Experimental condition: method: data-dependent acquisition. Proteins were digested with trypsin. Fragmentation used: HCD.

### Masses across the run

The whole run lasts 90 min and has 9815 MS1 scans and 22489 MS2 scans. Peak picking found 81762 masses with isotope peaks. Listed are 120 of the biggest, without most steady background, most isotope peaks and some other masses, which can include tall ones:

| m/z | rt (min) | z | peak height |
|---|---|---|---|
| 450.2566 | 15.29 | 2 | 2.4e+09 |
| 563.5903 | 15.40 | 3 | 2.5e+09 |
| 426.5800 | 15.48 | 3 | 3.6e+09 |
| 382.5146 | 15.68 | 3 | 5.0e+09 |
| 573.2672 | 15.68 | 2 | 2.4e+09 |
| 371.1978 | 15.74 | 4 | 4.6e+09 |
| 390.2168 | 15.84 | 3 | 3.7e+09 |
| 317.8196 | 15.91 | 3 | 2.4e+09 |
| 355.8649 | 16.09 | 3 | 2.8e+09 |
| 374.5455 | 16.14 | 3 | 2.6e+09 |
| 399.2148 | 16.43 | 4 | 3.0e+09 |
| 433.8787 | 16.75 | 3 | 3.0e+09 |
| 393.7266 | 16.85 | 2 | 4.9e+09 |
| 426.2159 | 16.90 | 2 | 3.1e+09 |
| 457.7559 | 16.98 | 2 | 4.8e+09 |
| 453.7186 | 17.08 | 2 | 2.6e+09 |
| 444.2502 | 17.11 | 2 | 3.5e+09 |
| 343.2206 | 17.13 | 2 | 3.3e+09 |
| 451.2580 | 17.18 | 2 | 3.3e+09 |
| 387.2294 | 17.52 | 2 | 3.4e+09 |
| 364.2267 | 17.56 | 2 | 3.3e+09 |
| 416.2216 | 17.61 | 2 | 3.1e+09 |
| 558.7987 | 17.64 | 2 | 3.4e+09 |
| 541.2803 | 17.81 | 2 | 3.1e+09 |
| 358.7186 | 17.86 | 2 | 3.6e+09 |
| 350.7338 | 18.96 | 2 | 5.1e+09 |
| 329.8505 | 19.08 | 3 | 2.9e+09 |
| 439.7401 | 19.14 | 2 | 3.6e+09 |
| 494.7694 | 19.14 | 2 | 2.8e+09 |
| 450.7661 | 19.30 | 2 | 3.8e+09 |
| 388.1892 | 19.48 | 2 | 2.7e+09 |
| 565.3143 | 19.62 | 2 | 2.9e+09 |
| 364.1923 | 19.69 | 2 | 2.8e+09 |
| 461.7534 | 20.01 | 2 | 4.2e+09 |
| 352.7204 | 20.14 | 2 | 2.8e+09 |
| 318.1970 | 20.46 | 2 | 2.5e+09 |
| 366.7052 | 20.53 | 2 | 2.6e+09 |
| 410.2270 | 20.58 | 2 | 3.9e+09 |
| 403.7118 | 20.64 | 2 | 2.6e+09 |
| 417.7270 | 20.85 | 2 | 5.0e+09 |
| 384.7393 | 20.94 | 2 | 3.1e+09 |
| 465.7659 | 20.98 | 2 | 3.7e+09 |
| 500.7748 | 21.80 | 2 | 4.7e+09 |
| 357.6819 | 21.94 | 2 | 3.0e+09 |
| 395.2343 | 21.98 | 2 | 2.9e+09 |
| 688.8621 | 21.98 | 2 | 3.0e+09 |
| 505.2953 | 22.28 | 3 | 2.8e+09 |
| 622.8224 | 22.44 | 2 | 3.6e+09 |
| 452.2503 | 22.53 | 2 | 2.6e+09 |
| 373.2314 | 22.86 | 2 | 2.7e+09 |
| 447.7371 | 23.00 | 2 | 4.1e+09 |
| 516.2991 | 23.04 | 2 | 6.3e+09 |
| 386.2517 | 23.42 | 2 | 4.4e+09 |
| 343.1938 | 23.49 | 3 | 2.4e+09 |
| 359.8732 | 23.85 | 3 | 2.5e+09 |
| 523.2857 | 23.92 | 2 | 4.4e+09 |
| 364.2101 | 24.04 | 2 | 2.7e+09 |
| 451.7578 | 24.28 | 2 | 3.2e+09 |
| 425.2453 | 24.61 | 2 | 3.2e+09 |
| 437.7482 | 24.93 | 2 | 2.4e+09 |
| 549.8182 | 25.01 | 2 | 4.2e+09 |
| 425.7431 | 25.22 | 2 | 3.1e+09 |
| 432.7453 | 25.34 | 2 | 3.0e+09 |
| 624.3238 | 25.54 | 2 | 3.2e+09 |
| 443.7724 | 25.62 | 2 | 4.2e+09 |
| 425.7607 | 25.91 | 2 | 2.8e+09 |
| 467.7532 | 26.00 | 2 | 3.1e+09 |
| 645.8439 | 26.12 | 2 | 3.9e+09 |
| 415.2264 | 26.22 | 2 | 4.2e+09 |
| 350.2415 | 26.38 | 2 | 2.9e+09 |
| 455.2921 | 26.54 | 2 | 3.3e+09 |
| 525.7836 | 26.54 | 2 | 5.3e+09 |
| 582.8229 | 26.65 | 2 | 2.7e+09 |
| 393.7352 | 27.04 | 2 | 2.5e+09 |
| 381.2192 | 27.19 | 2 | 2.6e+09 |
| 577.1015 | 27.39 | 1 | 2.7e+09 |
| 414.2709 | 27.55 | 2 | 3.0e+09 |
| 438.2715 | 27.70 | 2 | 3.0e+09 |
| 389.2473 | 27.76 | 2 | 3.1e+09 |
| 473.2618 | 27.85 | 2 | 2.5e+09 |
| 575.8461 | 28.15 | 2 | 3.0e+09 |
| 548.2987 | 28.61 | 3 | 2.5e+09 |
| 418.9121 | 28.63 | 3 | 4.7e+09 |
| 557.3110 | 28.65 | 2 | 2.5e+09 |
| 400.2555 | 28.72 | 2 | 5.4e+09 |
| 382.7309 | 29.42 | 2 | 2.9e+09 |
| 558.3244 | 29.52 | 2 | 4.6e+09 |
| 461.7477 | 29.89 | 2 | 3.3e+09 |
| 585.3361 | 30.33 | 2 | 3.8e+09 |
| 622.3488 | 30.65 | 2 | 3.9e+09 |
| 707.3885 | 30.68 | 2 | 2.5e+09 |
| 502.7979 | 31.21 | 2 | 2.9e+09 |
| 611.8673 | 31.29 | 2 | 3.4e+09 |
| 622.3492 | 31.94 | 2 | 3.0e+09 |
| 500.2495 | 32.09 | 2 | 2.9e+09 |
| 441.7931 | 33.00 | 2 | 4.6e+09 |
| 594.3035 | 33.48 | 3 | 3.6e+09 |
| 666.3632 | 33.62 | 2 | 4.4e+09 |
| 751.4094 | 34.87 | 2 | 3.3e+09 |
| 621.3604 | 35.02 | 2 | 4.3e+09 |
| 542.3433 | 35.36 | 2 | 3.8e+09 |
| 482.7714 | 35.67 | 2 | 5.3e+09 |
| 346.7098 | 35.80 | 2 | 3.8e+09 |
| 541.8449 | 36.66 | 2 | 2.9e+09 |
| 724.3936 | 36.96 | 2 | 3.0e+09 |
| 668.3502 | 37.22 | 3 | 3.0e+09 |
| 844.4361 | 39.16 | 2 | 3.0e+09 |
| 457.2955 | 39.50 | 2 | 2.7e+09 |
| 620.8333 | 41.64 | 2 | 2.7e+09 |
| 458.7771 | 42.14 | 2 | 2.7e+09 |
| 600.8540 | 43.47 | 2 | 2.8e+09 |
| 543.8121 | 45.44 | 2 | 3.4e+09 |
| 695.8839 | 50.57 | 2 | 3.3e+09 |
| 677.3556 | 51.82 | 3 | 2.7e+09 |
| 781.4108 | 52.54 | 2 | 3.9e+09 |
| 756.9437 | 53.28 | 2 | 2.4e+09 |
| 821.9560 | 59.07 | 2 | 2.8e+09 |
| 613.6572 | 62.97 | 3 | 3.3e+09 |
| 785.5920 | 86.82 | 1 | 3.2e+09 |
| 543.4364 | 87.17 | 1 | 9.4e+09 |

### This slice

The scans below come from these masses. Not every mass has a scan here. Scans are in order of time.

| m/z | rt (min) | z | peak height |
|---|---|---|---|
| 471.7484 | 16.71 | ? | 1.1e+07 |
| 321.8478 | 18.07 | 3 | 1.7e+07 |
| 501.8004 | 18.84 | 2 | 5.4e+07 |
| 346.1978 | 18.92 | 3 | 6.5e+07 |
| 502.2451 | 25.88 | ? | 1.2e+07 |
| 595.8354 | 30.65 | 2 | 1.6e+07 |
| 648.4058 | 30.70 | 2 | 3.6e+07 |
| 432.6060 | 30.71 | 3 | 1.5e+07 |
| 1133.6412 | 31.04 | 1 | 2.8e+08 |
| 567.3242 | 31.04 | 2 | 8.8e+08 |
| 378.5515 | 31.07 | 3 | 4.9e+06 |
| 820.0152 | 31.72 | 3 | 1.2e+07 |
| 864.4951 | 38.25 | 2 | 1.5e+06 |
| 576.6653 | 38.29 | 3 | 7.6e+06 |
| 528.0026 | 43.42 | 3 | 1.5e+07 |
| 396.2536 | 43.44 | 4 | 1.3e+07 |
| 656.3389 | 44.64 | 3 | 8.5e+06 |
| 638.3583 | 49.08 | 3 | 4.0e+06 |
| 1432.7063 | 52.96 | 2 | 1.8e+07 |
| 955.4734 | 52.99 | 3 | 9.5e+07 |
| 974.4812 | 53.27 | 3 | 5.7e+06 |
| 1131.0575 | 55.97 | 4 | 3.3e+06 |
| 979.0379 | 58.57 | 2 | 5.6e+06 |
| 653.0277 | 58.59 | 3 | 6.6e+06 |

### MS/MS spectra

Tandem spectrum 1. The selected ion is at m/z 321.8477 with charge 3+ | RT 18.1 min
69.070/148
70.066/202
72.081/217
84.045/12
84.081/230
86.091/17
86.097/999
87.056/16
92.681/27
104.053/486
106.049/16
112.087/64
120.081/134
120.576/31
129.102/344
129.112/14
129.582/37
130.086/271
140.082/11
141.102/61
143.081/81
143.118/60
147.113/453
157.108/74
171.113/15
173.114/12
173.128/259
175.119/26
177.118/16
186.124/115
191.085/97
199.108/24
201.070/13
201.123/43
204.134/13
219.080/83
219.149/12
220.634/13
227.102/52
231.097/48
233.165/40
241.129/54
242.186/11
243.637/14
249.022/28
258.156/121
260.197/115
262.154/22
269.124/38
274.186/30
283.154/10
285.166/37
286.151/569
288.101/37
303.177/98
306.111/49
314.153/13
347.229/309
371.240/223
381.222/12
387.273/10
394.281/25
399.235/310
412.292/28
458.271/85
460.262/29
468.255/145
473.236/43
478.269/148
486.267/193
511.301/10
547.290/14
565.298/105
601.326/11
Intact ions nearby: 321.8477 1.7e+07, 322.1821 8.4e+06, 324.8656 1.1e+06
Candidate: REISMSIK
Confidence in the match: 99%
Alternative assignments: n/a
Identified fragments: immonium E-H2O at 84.05, immonium K-NH3 at 84.08, immonium L/I at 86.10, immonium M at 104.05, immonium R-NH3 at 112.09, y1-H2O+ at 129.10, a1+ at 129.11, y1-NH3+ at 130.09, y1+ at 147.11, int. IS-CO at 173.13, int. SM-CO at 191.09, int. SM-H2O at 201.07, int. IS at 201.12, int. SM at 219.08, y2-H2O+ at 242.19, b4++ at 243.64, a2+ at 258.16, y2+ at 260.20, b2-NH3+ at 269.12, y5++ at 283.15, b2+ at 286.15, int. SMS-H2O at 288.10, int. SMS at 306.11, y3+ at 347.23, a3+ at 371.24, b3-H2O+ at 381.22, b3+ at 399.24, a4+ at 458.27, y4-H2O+ at 460.26, b4-H2O+ at 468.26, y4+ at 478.27, b4+ at 486.27, y5-H2O+ at 547.29, y5+ at 565.30

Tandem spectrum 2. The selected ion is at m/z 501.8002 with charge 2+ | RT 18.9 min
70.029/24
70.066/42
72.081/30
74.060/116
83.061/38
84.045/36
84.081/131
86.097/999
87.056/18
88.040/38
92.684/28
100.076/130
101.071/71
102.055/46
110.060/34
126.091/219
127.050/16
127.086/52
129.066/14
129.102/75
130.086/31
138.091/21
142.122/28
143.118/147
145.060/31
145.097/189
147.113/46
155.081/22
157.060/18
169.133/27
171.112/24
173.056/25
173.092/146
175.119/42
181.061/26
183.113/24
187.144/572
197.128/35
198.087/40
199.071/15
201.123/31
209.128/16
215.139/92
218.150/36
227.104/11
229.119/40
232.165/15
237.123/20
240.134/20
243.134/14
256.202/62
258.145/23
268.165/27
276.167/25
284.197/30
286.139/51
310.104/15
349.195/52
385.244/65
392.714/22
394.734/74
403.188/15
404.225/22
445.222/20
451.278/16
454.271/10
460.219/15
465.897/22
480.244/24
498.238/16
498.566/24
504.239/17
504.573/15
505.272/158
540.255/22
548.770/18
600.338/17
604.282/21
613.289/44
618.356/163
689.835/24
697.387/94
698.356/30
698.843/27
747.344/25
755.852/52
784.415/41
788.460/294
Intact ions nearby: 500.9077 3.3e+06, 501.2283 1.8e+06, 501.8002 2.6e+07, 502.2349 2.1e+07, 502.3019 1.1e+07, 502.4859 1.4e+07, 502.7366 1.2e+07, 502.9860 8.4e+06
Candidate: TIK(ac)ITQTR
Confidence in the match: 90%
Alternative assignments: n/a
Identified fragments: a1+ at 74.06, immonium Q-NH3 at 84.05, immonium L/I at 86.10, immonium Q at 101.07, immonium K(ac)-NH3 at 126.09, immonium K(ac) at 143.12, y1+ at 175.12, a2+ at 187.14, b2-H2O+ at 197.13, b2+ at 215.14, int. IK(ac)-CO at 256.20, y2+ at 276.17, int. IK(ac) at 284.20, b3+ at 385.24, y6++ at 394.73, y3+ at 404.23, y7++ at 451.28, y4+ at 505.27, y5+ at 618.36, y6+ at 788.46

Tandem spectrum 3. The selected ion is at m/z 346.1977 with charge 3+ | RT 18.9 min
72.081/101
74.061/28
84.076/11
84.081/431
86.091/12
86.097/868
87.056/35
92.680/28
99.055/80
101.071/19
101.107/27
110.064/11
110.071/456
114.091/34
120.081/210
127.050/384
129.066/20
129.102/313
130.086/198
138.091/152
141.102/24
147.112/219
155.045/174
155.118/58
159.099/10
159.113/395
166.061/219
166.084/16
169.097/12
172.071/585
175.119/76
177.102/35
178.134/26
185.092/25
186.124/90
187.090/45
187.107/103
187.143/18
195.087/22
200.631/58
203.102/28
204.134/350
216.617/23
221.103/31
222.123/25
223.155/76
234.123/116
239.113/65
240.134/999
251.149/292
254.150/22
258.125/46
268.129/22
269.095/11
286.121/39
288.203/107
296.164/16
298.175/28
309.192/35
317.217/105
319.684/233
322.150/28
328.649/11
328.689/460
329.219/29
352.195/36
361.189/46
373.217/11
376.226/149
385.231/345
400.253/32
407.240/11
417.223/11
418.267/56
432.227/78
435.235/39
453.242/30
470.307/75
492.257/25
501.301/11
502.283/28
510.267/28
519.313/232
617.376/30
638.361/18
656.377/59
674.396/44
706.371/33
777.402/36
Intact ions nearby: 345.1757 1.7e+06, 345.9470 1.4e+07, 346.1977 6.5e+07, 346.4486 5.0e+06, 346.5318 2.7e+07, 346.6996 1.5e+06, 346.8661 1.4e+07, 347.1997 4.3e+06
Candidate: N(-nh3)GIIHTTIGK
Confidence in the match: 60%
Alternative assignments: n/a
Identified fragments: y1++ at 74.06, immonium K-NH3 at 84.08, immonium L/I at 86.10, immonium K at 101.11, immonium H at 110.07, a2+ at 127.05, y1-H2O+ at 129.10, y1-NH3+ at 130.09, y1+ at 147.11, b2+ at 155.05, y3++ at 159.11, int. TT-H2O at 185.09, y2-H2O+ at 186.12, y2-NH3+ at 187.11, y4-H2O++ at 200.63, int. TT at 203.10, y2+ at 204.13, int. HT-H2O at 221.10, int. IH-CO at 223.16, int. HT at 239.11, a3+ at 240.13, int. IH at 251.15, b3+ at 268.13, y3+ at 317.22, y6-H2O++ at 319.68, y6++ at 328.69, int. IHT at 352.20, y7-H2O++ at 376.23, y7++ at 385.23, y4-H2O+ at 400.25, y4+ at 418.27, int. IHTT at 453.24, y5-H2O+ at 501.30, y5-NH3+ at 502.28, y5+ at 519.31, y6-H2O+ at 638.36, y6+ at 656.38

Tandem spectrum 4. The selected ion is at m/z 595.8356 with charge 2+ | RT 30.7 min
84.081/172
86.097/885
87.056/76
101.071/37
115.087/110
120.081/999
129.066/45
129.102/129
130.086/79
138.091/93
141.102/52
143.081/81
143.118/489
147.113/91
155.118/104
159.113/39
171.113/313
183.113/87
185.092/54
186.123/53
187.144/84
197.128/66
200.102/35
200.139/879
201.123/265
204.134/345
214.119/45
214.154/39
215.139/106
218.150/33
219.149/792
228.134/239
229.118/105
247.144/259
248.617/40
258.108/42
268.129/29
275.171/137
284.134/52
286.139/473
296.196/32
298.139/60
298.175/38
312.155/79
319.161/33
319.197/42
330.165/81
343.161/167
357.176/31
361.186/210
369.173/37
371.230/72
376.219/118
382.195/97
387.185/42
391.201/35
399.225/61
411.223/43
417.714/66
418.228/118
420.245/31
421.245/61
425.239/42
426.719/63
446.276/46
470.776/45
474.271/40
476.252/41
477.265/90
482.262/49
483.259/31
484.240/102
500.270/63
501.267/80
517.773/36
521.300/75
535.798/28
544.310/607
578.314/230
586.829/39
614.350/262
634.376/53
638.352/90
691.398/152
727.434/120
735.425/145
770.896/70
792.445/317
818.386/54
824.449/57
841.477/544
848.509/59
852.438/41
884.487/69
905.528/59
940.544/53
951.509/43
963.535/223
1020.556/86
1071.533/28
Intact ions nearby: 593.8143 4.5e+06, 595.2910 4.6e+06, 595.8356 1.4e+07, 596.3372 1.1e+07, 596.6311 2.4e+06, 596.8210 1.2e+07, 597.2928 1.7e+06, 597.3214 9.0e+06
Candidate: unidentified

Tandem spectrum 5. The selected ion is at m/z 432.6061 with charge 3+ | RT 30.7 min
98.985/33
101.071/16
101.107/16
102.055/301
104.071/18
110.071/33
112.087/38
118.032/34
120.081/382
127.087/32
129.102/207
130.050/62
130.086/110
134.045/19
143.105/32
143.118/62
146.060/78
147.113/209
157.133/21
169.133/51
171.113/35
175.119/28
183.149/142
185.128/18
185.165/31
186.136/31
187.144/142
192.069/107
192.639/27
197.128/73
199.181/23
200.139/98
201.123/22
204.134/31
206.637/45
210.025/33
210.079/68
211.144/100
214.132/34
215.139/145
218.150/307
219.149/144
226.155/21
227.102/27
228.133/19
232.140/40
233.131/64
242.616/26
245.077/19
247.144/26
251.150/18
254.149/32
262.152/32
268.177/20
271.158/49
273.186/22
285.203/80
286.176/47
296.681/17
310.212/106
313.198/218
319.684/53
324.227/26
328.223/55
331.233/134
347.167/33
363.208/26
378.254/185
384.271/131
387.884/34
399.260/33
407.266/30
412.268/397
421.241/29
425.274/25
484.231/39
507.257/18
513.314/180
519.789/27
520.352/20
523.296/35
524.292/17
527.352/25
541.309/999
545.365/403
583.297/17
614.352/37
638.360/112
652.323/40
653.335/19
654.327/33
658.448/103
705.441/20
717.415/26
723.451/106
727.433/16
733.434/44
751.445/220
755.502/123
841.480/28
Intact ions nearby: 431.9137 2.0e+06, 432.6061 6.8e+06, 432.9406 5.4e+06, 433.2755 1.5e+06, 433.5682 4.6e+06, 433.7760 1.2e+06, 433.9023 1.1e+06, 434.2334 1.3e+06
Candidate: (cam)-RVVEPLITLAK
Confidence in the match: 85%
Alternative assignments: n/a
Identified fragments: immonium K at 101.11, immonium E at 102.06, immonium R-NH3 at 112.09, y1-H2O+ at 129.10, y1-NH3+ at 130.09, y1+ at 147.11, int. LA-CO at 157.13, int. PL-CO at 183.15, int. LA at 185.13, a1+ at 186.14, int. IT-CO at 187.14, int. IT-H2O at 197.13, y2-H2O+ at 200.14, y2-NH3+ at 201.12, b3++ at 206.64, int. PL at 211.14, b1+ at 214.13, int. IT at 215.14, y2+ at 218.15, int. EP at 227.10, b4-H2O++ at 262.15, b4++ at 271.16, y5++ at 273.19, a2+ at 285.20, int. TLA at 286.18, int. LIT-H2O at 310.21, b2+ at 313.20, b5++ at 319.68, int. PLI at 324.23, int. LIT at 328.22, y3+ at 331.23, y7++ at 378.25, a3+ at 384.27, int. ITLA at 399.26, b3+ at 412.27, int. PLIT at 425.27, a4+ at 513.31, b4-H2O+ at 523.30, y5-H2O+ at 527.35, b4+ at 541.31, y5+ at 545.37, b5+ at 638.36, y6+ at 658.45, a6+ at 723.45, b6-H2O+ at 733.43, b6+ at 751.45, y7+ at 755.50

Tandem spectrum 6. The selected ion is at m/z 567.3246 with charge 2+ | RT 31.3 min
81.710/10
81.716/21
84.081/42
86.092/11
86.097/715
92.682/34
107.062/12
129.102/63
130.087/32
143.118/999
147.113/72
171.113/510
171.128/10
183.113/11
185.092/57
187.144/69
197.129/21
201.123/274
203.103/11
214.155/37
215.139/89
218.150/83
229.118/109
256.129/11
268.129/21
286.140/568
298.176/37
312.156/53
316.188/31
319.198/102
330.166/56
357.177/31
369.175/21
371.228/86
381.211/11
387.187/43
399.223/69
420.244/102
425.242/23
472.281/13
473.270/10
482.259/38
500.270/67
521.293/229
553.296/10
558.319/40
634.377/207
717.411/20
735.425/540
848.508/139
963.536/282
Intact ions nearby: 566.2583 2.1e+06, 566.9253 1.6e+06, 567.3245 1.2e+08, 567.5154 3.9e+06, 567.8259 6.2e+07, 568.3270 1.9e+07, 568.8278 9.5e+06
Candidate: GLDITITTTAK
Confidence in the match: 99%
Alternative assignments: n/a
Identified fragments: immonium K-NH3 at 84.08, immonium L/I at 86.10, y1-H2O+ at 129.10, y1-NH3+ at 130.09, a2+ at 143.12, y1+ at 147.11, b2+ at 171.11, int. TT-H2O at 185.09, int. IT-CO at 187.14, int. IT-H2O at 197.13, y2-NH3+ at 201.12, int. TT at 203.10, int. IT at 215.14, y2+ at 218.15, int. LD at 229.12, b3-H2O+ at 268.13, b3+ at 286.14, int. TIT-H2O at 298.18, int. DIT-H2O at 312.16, int. TIT at 316.19, y3+ at 319.20, int. DIT at 330.17, a4+ at 371.23, b4-H2O+ at 381.21, b4+ at 399.22, y4+ at 420.24, y9-H2O++ at 473.27, b5-H2O+ at 482.26, b5+ at 500.27, y5+ at 521.29, prec-H2O++ at 558.32, y6+ at 634.38, y7-H2O+ at 717.41, y7+ at 735.43, y8+ at 848.51, y9+ at 963.54

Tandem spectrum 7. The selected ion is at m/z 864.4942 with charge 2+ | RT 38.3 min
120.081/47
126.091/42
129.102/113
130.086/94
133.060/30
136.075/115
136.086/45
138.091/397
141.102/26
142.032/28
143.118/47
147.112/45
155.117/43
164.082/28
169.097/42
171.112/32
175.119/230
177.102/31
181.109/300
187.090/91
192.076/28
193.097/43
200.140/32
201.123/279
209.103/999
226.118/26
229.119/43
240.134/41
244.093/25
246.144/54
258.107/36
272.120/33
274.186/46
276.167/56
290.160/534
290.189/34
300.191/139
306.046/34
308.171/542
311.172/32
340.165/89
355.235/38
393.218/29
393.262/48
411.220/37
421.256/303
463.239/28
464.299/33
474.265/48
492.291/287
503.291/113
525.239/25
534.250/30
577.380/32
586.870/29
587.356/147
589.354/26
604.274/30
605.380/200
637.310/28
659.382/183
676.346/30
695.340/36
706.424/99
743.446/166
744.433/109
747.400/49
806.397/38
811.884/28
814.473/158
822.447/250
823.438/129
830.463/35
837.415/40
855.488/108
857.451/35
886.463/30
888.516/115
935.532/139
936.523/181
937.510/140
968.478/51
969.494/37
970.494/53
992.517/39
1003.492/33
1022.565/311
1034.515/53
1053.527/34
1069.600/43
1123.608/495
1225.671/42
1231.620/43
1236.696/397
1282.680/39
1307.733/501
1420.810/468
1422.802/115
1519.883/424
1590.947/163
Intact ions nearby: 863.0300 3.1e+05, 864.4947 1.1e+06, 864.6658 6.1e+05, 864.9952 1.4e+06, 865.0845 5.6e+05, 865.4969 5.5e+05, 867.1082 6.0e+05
Candidate: HAVIALTSIYGVGK(ac)TR
Confidence in the match: 90%
Alternative assignments: n/a
Identified fragments: immonium K(ac)-NH3 at 126.09, immonium Y at 136.08, immonium K(ac) at 143.12, int. AV at 171.11, y1+ at 175.12, a2+ at 181.11, int. SI at 201.12, b2+ at 209.10, y2+ at 276.17, b3-H2O+ at 290.16, b3+ at 308.17, int. AVIA at 355.24, a4+ at 393.26, b4+ at 421.26, a5+ at 464.30, b5+ at 492.29, y4+ at 503.29, a6+ at 577.38, b6+ at 605.38, y6+ at 659.38, b7+ at 706.42, y7+ at 822.45, prec-H2O++ at 855.49, y8+ at 935.53, y9+ at 1022.57, b10+ at 1069.60, y10+ at 1123.61, y11+ at 1236.70, y12+ at 1307.73, y13+ at 1420.81, y14+ at 1519.88

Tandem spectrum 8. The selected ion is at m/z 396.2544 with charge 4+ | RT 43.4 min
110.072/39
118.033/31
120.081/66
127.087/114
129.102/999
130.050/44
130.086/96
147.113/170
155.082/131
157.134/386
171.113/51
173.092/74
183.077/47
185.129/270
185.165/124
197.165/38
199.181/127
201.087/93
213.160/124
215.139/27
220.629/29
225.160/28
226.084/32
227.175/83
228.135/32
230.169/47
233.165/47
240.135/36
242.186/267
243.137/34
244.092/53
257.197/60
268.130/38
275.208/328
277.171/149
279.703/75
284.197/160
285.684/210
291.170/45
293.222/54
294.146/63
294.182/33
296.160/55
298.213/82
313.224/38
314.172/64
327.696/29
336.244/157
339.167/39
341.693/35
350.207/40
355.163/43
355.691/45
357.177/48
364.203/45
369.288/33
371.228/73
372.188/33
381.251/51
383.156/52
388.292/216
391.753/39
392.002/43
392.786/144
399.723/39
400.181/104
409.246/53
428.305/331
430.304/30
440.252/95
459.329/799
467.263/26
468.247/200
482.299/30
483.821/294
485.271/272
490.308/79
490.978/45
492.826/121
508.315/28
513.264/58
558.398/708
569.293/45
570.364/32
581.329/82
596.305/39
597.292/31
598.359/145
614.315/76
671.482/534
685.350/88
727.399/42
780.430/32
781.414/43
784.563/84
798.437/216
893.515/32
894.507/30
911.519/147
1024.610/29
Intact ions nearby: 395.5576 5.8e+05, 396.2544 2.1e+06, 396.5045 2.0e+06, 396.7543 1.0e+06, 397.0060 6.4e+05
Candidate: LKENLEALLVALKK
Confidence in the match: 99%
Alternative assignments: n/a
Identified fragments: y1-H2O+ at 129.10, y1-NH3+ at 130.09, y1+ at 147.11, int. AL-CO at 157.13, int. VA at 171.11, int. EA-CO at 173.09, int. EA-H2O at 183.08, int. AL at 185.13, int. LV-CO at 185.17, int. LL-CO at 199.18, int. EA at 201.09, int. LV at 213.16, b2-NH3+ at 225.16, int. EN-H2O at 226.08, int. LL at 227.18, int. NL at 228.14, y4++ at 230.17, b2+ at 242.19, b4++ at 243.14, int. EN at 244.09, y2-H2O+ at 257.20, y2+ at 275.21, y5++ at 279.70, int. LVA at 284.20, b5-NH3++ at 291.17, int. LEA-H2O at 296.16, int. ALL at 298.21, int. ALK at 313.22, int. LEA at 314.17, y6++ at 336.24, int. ENL-H2O at 339.17, b6-NH3++ at 355.69, int. ENL at 357.18, b6++ at 364.20, b3+ at 371.23, int. KEN at 372.19, y3+ at 388.29, prec-H2O++++ at 391.75, prec-NH3++++ at 392.00, y7++ at 392.79, b7++ at 399.72, y8++ at 428.31, y4+ at 459.33, b4-H2O+ at 467.26, b4-NH3+ at 468.25, y9-H2O++ at 483.82, b4+ at 485.27, y13+++ at 490.31, y9++ at 492.83, y5+ at 558.40, a5+ at 570.36, b5-NH3+ at 581.33, b5+ at 598.36, y6+ at 671.48, b6+ at 727.40, b7-H2O+ at 780.43, b7-NH3+ at 781.41, y7+ at 784.56, b7+ at 798.44, b8-H2O+ at 893.52, b8+ at 911.52, b9+ at 1024.61

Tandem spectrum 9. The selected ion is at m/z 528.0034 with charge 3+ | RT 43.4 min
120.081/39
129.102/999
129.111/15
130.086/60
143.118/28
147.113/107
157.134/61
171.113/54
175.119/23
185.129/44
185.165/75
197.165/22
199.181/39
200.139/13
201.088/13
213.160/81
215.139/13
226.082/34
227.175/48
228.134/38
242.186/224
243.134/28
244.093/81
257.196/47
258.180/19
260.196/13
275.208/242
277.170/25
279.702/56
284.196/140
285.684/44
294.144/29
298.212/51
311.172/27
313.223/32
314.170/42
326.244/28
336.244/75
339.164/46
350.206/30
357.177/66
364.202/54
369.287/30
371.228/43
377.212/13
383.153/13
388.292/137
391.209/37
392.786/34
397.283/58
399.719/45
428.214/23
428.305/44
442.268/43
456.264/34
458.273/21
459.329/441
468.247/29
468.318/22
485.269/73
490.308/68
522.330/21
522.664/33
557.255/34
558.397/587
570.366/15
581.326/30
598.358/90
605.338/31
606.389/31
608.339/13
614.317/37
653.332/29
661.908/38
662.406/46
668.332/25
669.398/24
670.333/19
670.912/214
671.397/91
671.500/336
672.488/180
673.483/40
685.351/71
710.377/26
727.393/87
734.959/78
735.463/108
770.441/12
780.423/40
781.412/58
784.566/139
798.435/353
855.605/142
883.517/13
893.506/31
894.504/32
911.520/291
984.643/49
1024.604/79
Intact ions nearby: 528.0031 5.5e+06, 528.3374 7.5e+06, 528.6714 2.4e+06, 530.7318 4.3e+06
Same neutral mass as scan 8, at another charge and at about the same time. Shared peaks include scan 8's y4+, y5+, y5++, y6++, y7+, y7++, y8++ and y13+++.
Candidate: LKENLEALLVALKK
Confidence in the match: 99%
Alternative assignments: n/a
Identified fragments: y1-H2O+ at 129.10, y1-NH3+ at 130.09, int. VA-CO at 143.12, y1+ at 147.11, int. AL-CO at 157.13, int. VA at 171.11, int. AL at 185.13, int. LV-CO at 185.17, int. LL-CO at 199.18, int. NL-CO at 200.14, int. EA at 201.09, int. LV at 213.16, int. LE-CO at 215.14, int. EN-H2O at 226.08, int. LL at 227.18, int. NL at 228.13, b2+ at 242.19, int. LE at 243.13, int. EN at 244.09, y2-H2O+ at 257.20, y2-NH3+ at 258.18, y2+ at 275.21, y5++ at 279.70, int. LVA at 284.20, int. ALL at 298.21, int. ALK at 313.22, int. LEA at 314.17, int. LLV at 326.24, y6++ at 336.24, int. ENL-H2O at 339.16, int. ENL at 357.18, b6++ at 364.20, b3+ at 371.23, y3+ at 388.29, b7-NH3++ at 391.21, y7++ at 392.79, int. ALLV at 397.28, b7++ at 399.72, int. NLEA at 428.21, y8++ at 428.31, b8++ at 456.26, y4+ at 459.33, b4-NH3+ at 468.25, b4+ at 485.27, y13+++ at 490.31, prec-NH3+++ at 522.33, prec-NH3+++ iso1 at 522.66, y5+ at 558.40, b5-NH3+ at 581.33, b5+ at 598.36, y11++ at 606.39, y12-H2O++ at 661.91, y12-H2O++ iso1 at 662.41, y12++ at 670.91, b6-NH3+ at 710.38, b6+ at 727.39, y13++ at 734.96, y13++ iso1 at 735.46, a7+ at 770.44, b7-H2O+ at 780.42, b7-NH3+ at 781.41, y7+ at 784.57, b7+ at 798.44, y8+ at 855.61, b8-H2O+ at 893.51, b8-H2O+ iso1 at 894.50, b8+ at 911.52, y9+ at 984.64, b9+ at 1024.60

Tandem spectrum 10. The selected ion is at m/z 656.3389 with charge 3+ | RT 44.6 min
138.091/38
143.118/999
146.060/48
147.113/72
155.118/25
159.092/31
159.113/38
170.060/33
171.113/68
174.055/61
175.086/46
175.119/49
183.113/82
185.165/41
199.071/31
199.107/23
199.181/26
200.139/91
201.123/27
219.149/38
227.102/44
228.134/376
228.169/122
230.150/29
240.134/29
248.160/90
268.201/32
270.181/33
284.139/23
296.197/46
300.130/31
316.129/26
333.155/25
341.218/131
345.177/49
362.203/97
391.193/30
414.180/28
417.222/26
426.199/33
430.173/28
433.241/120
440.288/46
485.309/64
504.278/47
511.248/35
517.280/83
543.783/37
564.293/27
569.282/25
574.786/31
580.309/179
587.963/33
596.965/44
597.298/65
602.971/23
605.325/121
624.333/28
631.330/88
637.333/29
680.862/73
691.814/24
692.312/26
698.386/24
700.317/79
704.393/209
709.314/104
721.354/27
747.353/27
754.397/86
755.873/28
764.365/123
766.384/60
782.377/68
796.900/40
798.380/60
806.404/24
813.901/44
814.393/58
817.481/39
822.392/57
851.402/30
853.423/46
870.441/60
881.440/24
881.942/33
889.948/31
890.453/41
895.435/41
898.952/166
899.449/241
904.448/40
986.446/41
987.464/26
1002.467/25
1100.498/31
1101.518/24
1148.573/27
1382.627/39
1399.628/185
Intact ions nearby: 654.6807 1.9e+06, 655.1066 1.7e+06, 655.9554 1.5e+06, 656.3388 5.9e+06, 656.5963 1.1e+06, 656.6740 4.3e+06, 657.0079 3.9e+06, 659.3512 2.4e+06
Candidate: (cam)-IGLVSISDRASSGIYEDK
Confidence in the match: 40%
Alternative assignments: n/a
Identified fragments: a1+ at 143.12, y1+ at 147.11, b1+ at 171.11, a2+ at 200.14, b2+ at 228.13, int. GLV at 270.18, b3+ at 341.22, int. SSGI at 345.18, b4+ at 440.29, b14-H2O++ at 698.39, y14++ at 764.37, y15++ at 813.90, y16++ at 870.44, y17-H2O++ at 889.95, y17-H2O++ iso1 at 890.45, y17++ at 898.95, y17++ iso1 at 899.45

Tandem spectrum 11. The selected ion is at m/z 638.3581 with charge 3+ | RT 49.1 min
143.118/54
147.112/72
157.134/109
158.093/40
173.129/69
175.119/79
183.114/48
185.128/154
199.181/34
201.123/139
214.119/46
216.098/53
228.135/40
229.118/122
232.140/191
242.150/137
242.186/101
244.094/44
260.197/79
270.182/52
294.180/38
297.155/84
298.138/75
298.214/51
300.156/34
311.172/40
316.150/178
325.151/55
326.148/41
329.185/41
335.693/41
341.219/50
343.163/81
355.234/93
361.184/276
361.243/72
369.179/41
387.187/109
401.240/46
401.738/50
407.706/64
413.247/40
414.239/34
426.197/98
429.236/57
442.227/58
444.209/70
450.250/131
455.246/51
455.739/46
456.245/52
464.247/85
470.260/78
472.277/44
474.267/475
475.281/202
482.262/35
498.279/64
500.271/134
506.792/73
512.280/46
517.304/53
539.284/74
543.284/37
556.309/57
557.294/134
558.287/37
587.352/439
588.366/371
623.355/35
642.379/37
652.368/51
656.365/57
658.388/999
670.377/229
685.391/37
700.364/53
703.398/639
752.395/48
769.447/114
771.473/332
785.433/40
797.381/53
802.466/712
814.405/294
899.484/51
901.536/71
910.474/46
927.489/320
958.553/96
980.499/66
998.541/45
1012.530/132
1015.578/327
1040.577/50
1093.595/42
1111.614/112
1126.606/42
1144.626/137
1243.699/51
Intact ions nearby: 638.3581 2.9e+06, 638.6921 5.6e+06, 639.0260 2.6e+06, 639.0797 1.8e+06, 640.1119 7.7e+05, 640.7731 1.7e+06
Candidate: LSDLAK(ac)VEGGVVDLNTLK
Confidence in the match: 90%
Alternative assignments: n/a
Identified fragments: immonium K(ac) at 143.12, y1+ at 147.11, a2+ at 173.13, b2-H2O+ at 183.11, b2+ at 201.12, int. GGV at 214.12, y2-H2O+ at 242.19, int. EGG at 244.09, y2+ at 260.20, b3-H2O+ at 298.14, int. DLA at 300.16, int. LNT-H2O at 311.17, b3+ at 316.15, int. LNT at 329.19, b6++ at 335.69, int. AK(ac)V at 341.22, int. DLN at 343.16, int. LAK(ac) at 355.23, y3+ at 361.24, int. SDLA at 387.19, a4+ at 401.24, y7++ at 401.74, b4+ at 429.24, int. VDLN at 442.23, int. DLNT at 444.21, int. K(ac)VEG at 456.25, int. DLAK(ac) at 470.26, a5+ at 472.28, y4+ at 475.28, b5-H2O+ at 482.26, b5+ at 500.27, b11++ at 556.31, y5+ at 588.37, a6+ at 642.38, b6-H2O+ at 652.37, b6+ at 670.38, y6-H2O+ at 685.39, y6+ at 703.40, b7+ at 769.45, y7-NH3+ at 785.43, y7+ at 802.47, y8+ at 901.54, y9+ at 958.55, y10-NH3+ at 998.54, b10+ at 1012.53, y10+ at 1015.58, b11-H2O+ at 1093.60, b11+ at 1111.61, y11-H2O+ at 1126.61, y11+ at 1144.63, y12+ at 1243.70

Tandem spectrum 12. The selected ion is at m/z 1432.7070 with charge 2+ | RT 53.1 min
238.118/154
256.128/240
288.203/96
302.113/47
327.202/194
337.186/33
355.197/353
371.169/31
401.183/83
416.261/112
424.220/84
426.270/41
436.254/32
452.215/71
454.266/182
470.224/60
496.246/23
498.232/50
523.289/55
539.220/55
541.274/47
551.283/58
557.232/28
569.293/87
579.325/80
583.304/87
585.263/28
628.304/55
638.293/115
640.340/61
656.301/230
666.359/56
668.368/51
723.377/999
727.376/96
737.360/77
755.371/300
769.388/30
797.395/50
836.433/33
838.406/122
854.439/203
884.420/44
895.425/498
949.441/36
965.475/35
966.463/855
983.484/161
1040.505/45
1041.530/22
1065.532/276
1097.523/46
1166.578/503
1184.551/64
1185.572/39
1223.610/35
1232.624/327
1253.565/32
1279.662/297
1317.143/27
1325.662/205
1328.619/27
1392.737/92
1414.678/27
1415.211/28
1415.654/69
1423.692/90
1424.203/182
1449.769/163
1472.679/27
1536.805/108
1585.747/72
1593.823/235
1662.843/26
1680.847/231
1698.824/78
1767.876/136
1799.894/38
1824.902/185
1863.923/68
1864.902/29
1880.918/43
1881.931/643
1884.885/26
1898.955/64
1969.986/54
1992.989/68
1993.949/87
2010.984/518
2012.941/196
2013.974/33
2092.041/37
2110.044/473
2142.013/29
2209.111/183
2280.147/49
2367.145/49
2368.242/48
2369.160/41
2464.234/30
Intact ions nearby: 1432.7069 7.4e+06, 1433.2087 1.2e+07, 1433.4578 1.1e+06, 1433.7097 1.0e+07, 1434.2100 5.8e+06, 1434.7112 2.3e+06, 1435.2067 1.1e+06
Candidate: VDWPSAVVEGGSSGSGLLTVAGDGSYQLR
Confidence in the match: 99%
Alternative assignments: n/a
Identified fragments: int. PSA-H2O at 238.12, int. PSA at 256.13, y2+ at 288.20, int. DW at 302.11, int. PSAV at 355.20, int. WPS at 371.17, b3+ at 401.18, y3+ at 416.26, int. PSAVV at 454.27, b4+ at 498.23, y4+ at 579.33, int. PSAVVE at 583.30, b5+ at 585.26, a6+ at 628.30, b6-H2O+ at 638.29, b6+ at 656.30, y5+ at 666.36, y6+ at 723.38, a7+ at 727.38, b7-H2O+ at 737.36, b7+ at 755.37, b8-H2O+ at 836.43, y7+ at 838.41, b8+ at 854.44, y8+ at 895.43, y9-NH3+ at 949.44, b9-H2O+ at 965.48, y9+ at 966.46, b9+ at 983.48, b10+ at 1040.51, y10+ at 1065.53, b11+ at 1097.52, y11+ at 1166.58, b12+ at 1184.55, y26-H2O++ at 1223.61, y26++ at 1232.62, b13-H2O+ at 1253.57, y12+ at 1279.66, y27-NH3++ at 1317.14, y27++ at 1325.66, b14+ at 1328.62, y13+ at 1392.74, b15+ at 1415.65, prec-H2O++ at 1423.69, prec-NH3++ at 1424.20, y14+ at 1449.77, b16+ at 1472.68, y15+ at 1536.81, b17+ at 1585.75, y16+ at 1593.82, y17-H2O+ at 1662.84, y17+ at 1680.85, b18+ at 1698.82, y18+ at 1767.88, b19+ at 1799.89, y19+ at 1824.90, y20-H2O+ at 1863.92, y20-NH3+ at 1864.90, b20-H2O+ at 1880.92, y20+ at 1881.93, b20+ at 1898.96, b21+ at 1969.99, y21-NH3+ at 1993.95, y21+ at 2010.98, y22-H2O+ at 2092.04, y22+ at 2110.04, b23+ at 2142.01, y23+ at 2209.11, y24+ at 2280.15, y26+ at 2464.23

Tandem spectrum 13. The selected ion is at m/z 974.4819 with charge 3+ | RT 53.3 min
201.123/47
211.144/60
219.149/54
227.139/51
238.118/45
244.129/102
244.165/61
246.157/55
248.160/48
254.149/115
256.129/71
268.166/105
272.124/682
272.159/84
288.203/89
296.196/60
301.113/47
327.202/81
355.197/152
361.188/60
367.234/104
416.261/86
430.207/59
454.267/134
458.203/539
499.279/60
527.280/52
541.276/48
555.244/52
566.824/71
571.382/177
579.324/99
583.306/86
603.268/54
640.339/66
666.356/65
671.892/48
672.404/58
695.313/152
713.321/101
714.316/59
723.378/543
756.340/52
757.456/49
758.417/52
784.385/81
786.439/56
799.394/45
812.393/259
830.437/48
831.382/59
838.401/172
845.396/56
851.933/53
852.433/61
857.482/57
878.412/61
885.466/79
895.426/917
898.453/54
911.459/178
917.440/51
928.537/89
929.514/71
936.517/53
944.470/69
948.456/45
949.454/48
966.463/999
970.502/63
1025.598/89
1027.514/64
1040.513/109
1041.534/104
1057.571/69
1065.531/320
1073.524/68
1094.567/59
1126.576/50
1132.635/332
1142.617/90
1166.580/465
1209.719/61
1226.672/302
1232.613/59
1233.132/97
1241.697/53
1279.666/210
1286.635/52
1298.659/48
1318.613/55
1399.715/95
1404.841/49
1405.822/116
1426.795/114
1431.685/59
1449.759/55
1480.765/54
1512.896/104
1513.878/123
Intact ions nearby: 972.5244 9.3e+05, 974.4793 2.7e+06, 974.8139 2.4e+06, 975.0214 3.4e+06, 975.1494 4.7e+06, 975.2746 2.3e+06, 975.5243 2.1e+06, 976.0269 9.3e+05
Compared with scan 12, the neutral mass is about 57.02 Da heavier. Shared peaks include that scan's y7+, y8+, y9+, y10+, y11+, y12+, y14+ and y26++. Moved by the same mass: that scan's b3+ to 458.20, b6+ to 713.32, b7+ to 812.39, b8+ to 911.46, b9+ to 1040.51.
Candidate: (cam)-VDWPSAVVEGGSSGSGLLTVAGDGSYQLR
Confidence in the match: 70%
Alternative assignments: n/a
Identified fragments: int. TV at 201.12, int. PSA-H2O at 238.12, a2+ at 244.13, int. TVA-H2O at 254.15, int. PSA at 256.13, b2+ at 272.12, int. TVA at 272.16, y2+ at 288.20, int. AGDG at 301.11, int. PSAV at 355.20, y3+ at 416.26, a3+ at 430.21, int. PSAVV at 454.27, b3+ at 458.20, y4+ at 579.32, int. PSAVVE at 583.31, y12++ at 640.34, y5+ at 666.36, b6-H2O+ at 695.31, b6+ at 713.32, y6+ at 723.38, b7+ at 812.39, y7+ at 838.40, y8+ at 895.43, b8+ at 911.46, y9-H2O+ at 948.46, y9-H2O+ iso1 at 949.45, y9+ at 966.46, b9+ at 1040.51, y10+ at 1065.53, y11+ at 1166.58, y26++ at 1232.61, y12+ at 1279.67, y14+ at 1449.76

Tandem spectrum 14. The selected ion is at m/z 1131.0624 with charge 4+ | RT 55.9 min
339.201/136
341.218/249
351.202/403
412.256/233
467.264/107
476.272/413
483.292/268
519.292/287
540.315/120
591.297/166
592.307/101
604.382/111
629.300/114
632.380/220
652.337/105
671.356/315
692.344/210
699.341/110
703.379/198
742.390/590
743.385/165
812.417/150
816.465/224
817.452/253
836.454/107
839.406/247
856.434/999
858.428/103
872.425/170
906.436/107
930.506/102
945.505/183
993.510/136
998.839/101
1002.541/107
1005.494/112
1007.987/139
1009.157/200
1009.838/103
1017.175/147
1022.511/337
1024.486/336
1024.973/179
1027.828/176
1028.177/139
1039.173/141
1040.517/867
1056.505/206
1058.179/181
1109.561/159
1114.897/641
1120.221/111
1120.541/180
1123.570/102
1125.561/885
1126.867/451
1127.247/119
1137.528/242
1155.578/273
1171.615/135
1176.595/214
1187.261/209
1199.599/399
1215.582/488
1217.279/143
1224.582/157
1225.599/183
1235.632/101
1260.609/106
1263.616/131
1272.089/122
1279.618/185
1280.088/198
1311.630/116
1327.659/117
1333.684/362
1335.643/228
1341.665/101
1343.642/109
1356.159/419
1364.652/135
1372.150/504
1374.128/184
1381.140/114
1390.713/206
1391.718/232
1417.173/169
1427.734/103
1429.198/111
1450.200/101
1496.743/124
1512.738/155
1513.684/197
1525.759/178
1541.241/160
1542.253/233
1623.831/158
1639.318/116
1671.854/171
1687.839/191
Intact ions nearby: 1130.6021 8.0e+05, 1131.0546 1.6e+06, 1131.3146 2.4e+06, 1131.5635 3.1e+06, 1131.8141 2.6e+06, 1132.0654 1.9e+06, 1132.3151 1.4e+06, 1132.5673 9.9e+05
Candidate: no reliable match

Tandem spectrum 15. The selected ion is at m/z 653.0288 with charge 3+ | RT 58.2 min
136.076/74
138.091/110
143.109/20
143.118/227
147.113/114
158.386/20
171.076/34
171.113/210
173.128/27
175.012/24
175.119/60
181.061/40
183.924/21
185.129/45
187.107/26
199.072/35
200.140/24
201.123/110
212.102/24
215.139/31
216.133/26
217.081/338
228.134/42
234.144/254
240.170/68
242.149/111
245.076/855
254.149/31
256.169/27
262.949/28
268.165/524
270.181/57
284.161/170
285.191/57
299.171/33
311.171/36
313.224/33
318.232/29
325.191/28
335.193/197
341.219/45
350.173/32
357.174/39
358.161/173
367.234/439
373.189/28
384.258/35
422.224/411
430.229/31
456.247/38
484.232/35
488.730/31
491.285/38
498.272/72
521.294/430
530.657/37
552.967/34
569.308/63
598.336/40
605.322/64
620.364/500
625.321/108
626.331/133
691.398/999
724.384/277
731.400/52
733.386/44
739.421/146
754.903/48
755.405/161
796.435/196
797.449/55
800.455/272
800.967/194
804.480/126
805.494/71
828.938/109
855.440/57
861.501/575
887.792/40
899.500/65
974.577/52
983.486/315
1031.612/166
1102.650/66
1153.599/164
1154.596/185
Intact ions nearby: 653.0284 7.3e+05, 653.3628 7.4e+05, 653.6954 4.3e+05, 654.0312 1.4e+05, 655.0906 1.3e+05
Candidate: DELPK(ac)VMAGLGIAVVSTSK
Confidence in the match: 90%
Alternative assignments: n/a
Identified fragments: immonium K(ac) at 143.12, y1+ at 147.11, int. GL at 171.11, int. IA at 185.13, int. VS at 187.11, y2-H2O+ at 216.13, a2+ at 217.08, int. GLG at 228.13, y2+ at 234.14, int. PK(ac)-CO at 240.17, int. AGL at 242.15, b2+ at 245.08, int. PK(ac) at 268.17, int. K(ac)V at 270.18, int. AGLG at 299.17, y3+ at 335.19, int. GLGI at 341.22, b3+ at 358.16, int. PK(ac)V at 367.23, int. MAGL at 373.19, y4+ at 422.22, int. PK(ac)VM at 498.27, y5+ at 521.29, int. PK(ac)VMA at 569.31, y6+ at 620.36, b5+ at 625.32, int. PK(ac)VMAG at 626.33, y7+ at 691.40, b6+ at 724.38, y16++ at 800.46, y8+ at 804.48, b7+ at 855.44, y9+ at 861.50, y10+ at 974.58, b9+ at 983.49, y11+ at 1031.61, y12+ at 1102.65, b11+ at 1153.60, b11+ iso1 at 1154.60

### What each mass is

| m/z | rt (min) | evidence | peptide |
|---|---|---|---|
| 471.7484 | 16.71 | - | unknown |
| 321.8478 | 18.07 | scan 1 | REISMSIK |
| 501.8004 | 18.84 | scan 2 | TIK(ac)ITQTR |
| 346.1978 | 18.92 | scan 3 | N(-nh3)GIIHTTIGK (uncertain) |
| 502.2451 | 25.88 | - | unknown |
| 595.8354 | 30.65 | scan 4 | unknown |
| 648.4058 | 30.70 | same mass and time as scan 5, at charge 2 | (cam)-RVVEPLITLAK |
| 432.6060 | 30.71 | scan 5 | (cam)-RVVEPLITLAK |
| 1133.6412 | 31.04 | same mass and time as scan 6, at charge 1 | GLDITITTTAK |
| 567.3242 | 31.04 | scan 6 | GLDITITTTAK |
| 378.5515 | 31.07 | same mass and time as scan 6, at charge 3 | GLDITITTTAK |
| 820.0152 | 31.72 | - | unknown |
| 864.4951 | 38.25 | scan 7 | HAVIALTSIYGVGK(ac)TR |
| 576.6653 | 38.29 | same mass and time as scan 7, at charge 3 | HAVIALTSIYGVGK(ac)TR |
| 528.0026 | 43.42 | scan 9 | LKENLEALLVALKK |
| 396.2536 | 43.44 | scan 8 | LKENLEALLVALKK |
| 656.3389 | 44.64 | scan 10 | (cam)-IGLVSISDRASSGIYEDK (only a guess) |
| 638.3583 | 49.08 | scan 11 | LSDLAK(ac)VEGGVVDLNTLK |
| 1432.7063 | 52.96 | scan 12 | VDWPSAVVEGGSSGSGLLTVAGDGSYQLR |
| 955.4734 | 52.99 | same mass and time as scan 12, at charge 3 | VDWPSAVVEGGSSGSGLLTVAGDGSYQLR |
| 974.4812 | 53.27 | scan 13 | (cam)-VDWPSAVVEGGSSGSGLLTVAGDGSYQLR (uncertain) |
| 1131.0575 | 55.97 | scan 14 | unknown |
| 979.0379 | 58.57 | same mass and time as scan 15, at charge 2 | DELPK(ac)VMAGLGIAVVSTSK |
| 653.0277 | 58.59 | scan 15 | DELPK(ac)VMAGLGIAVVSTSK |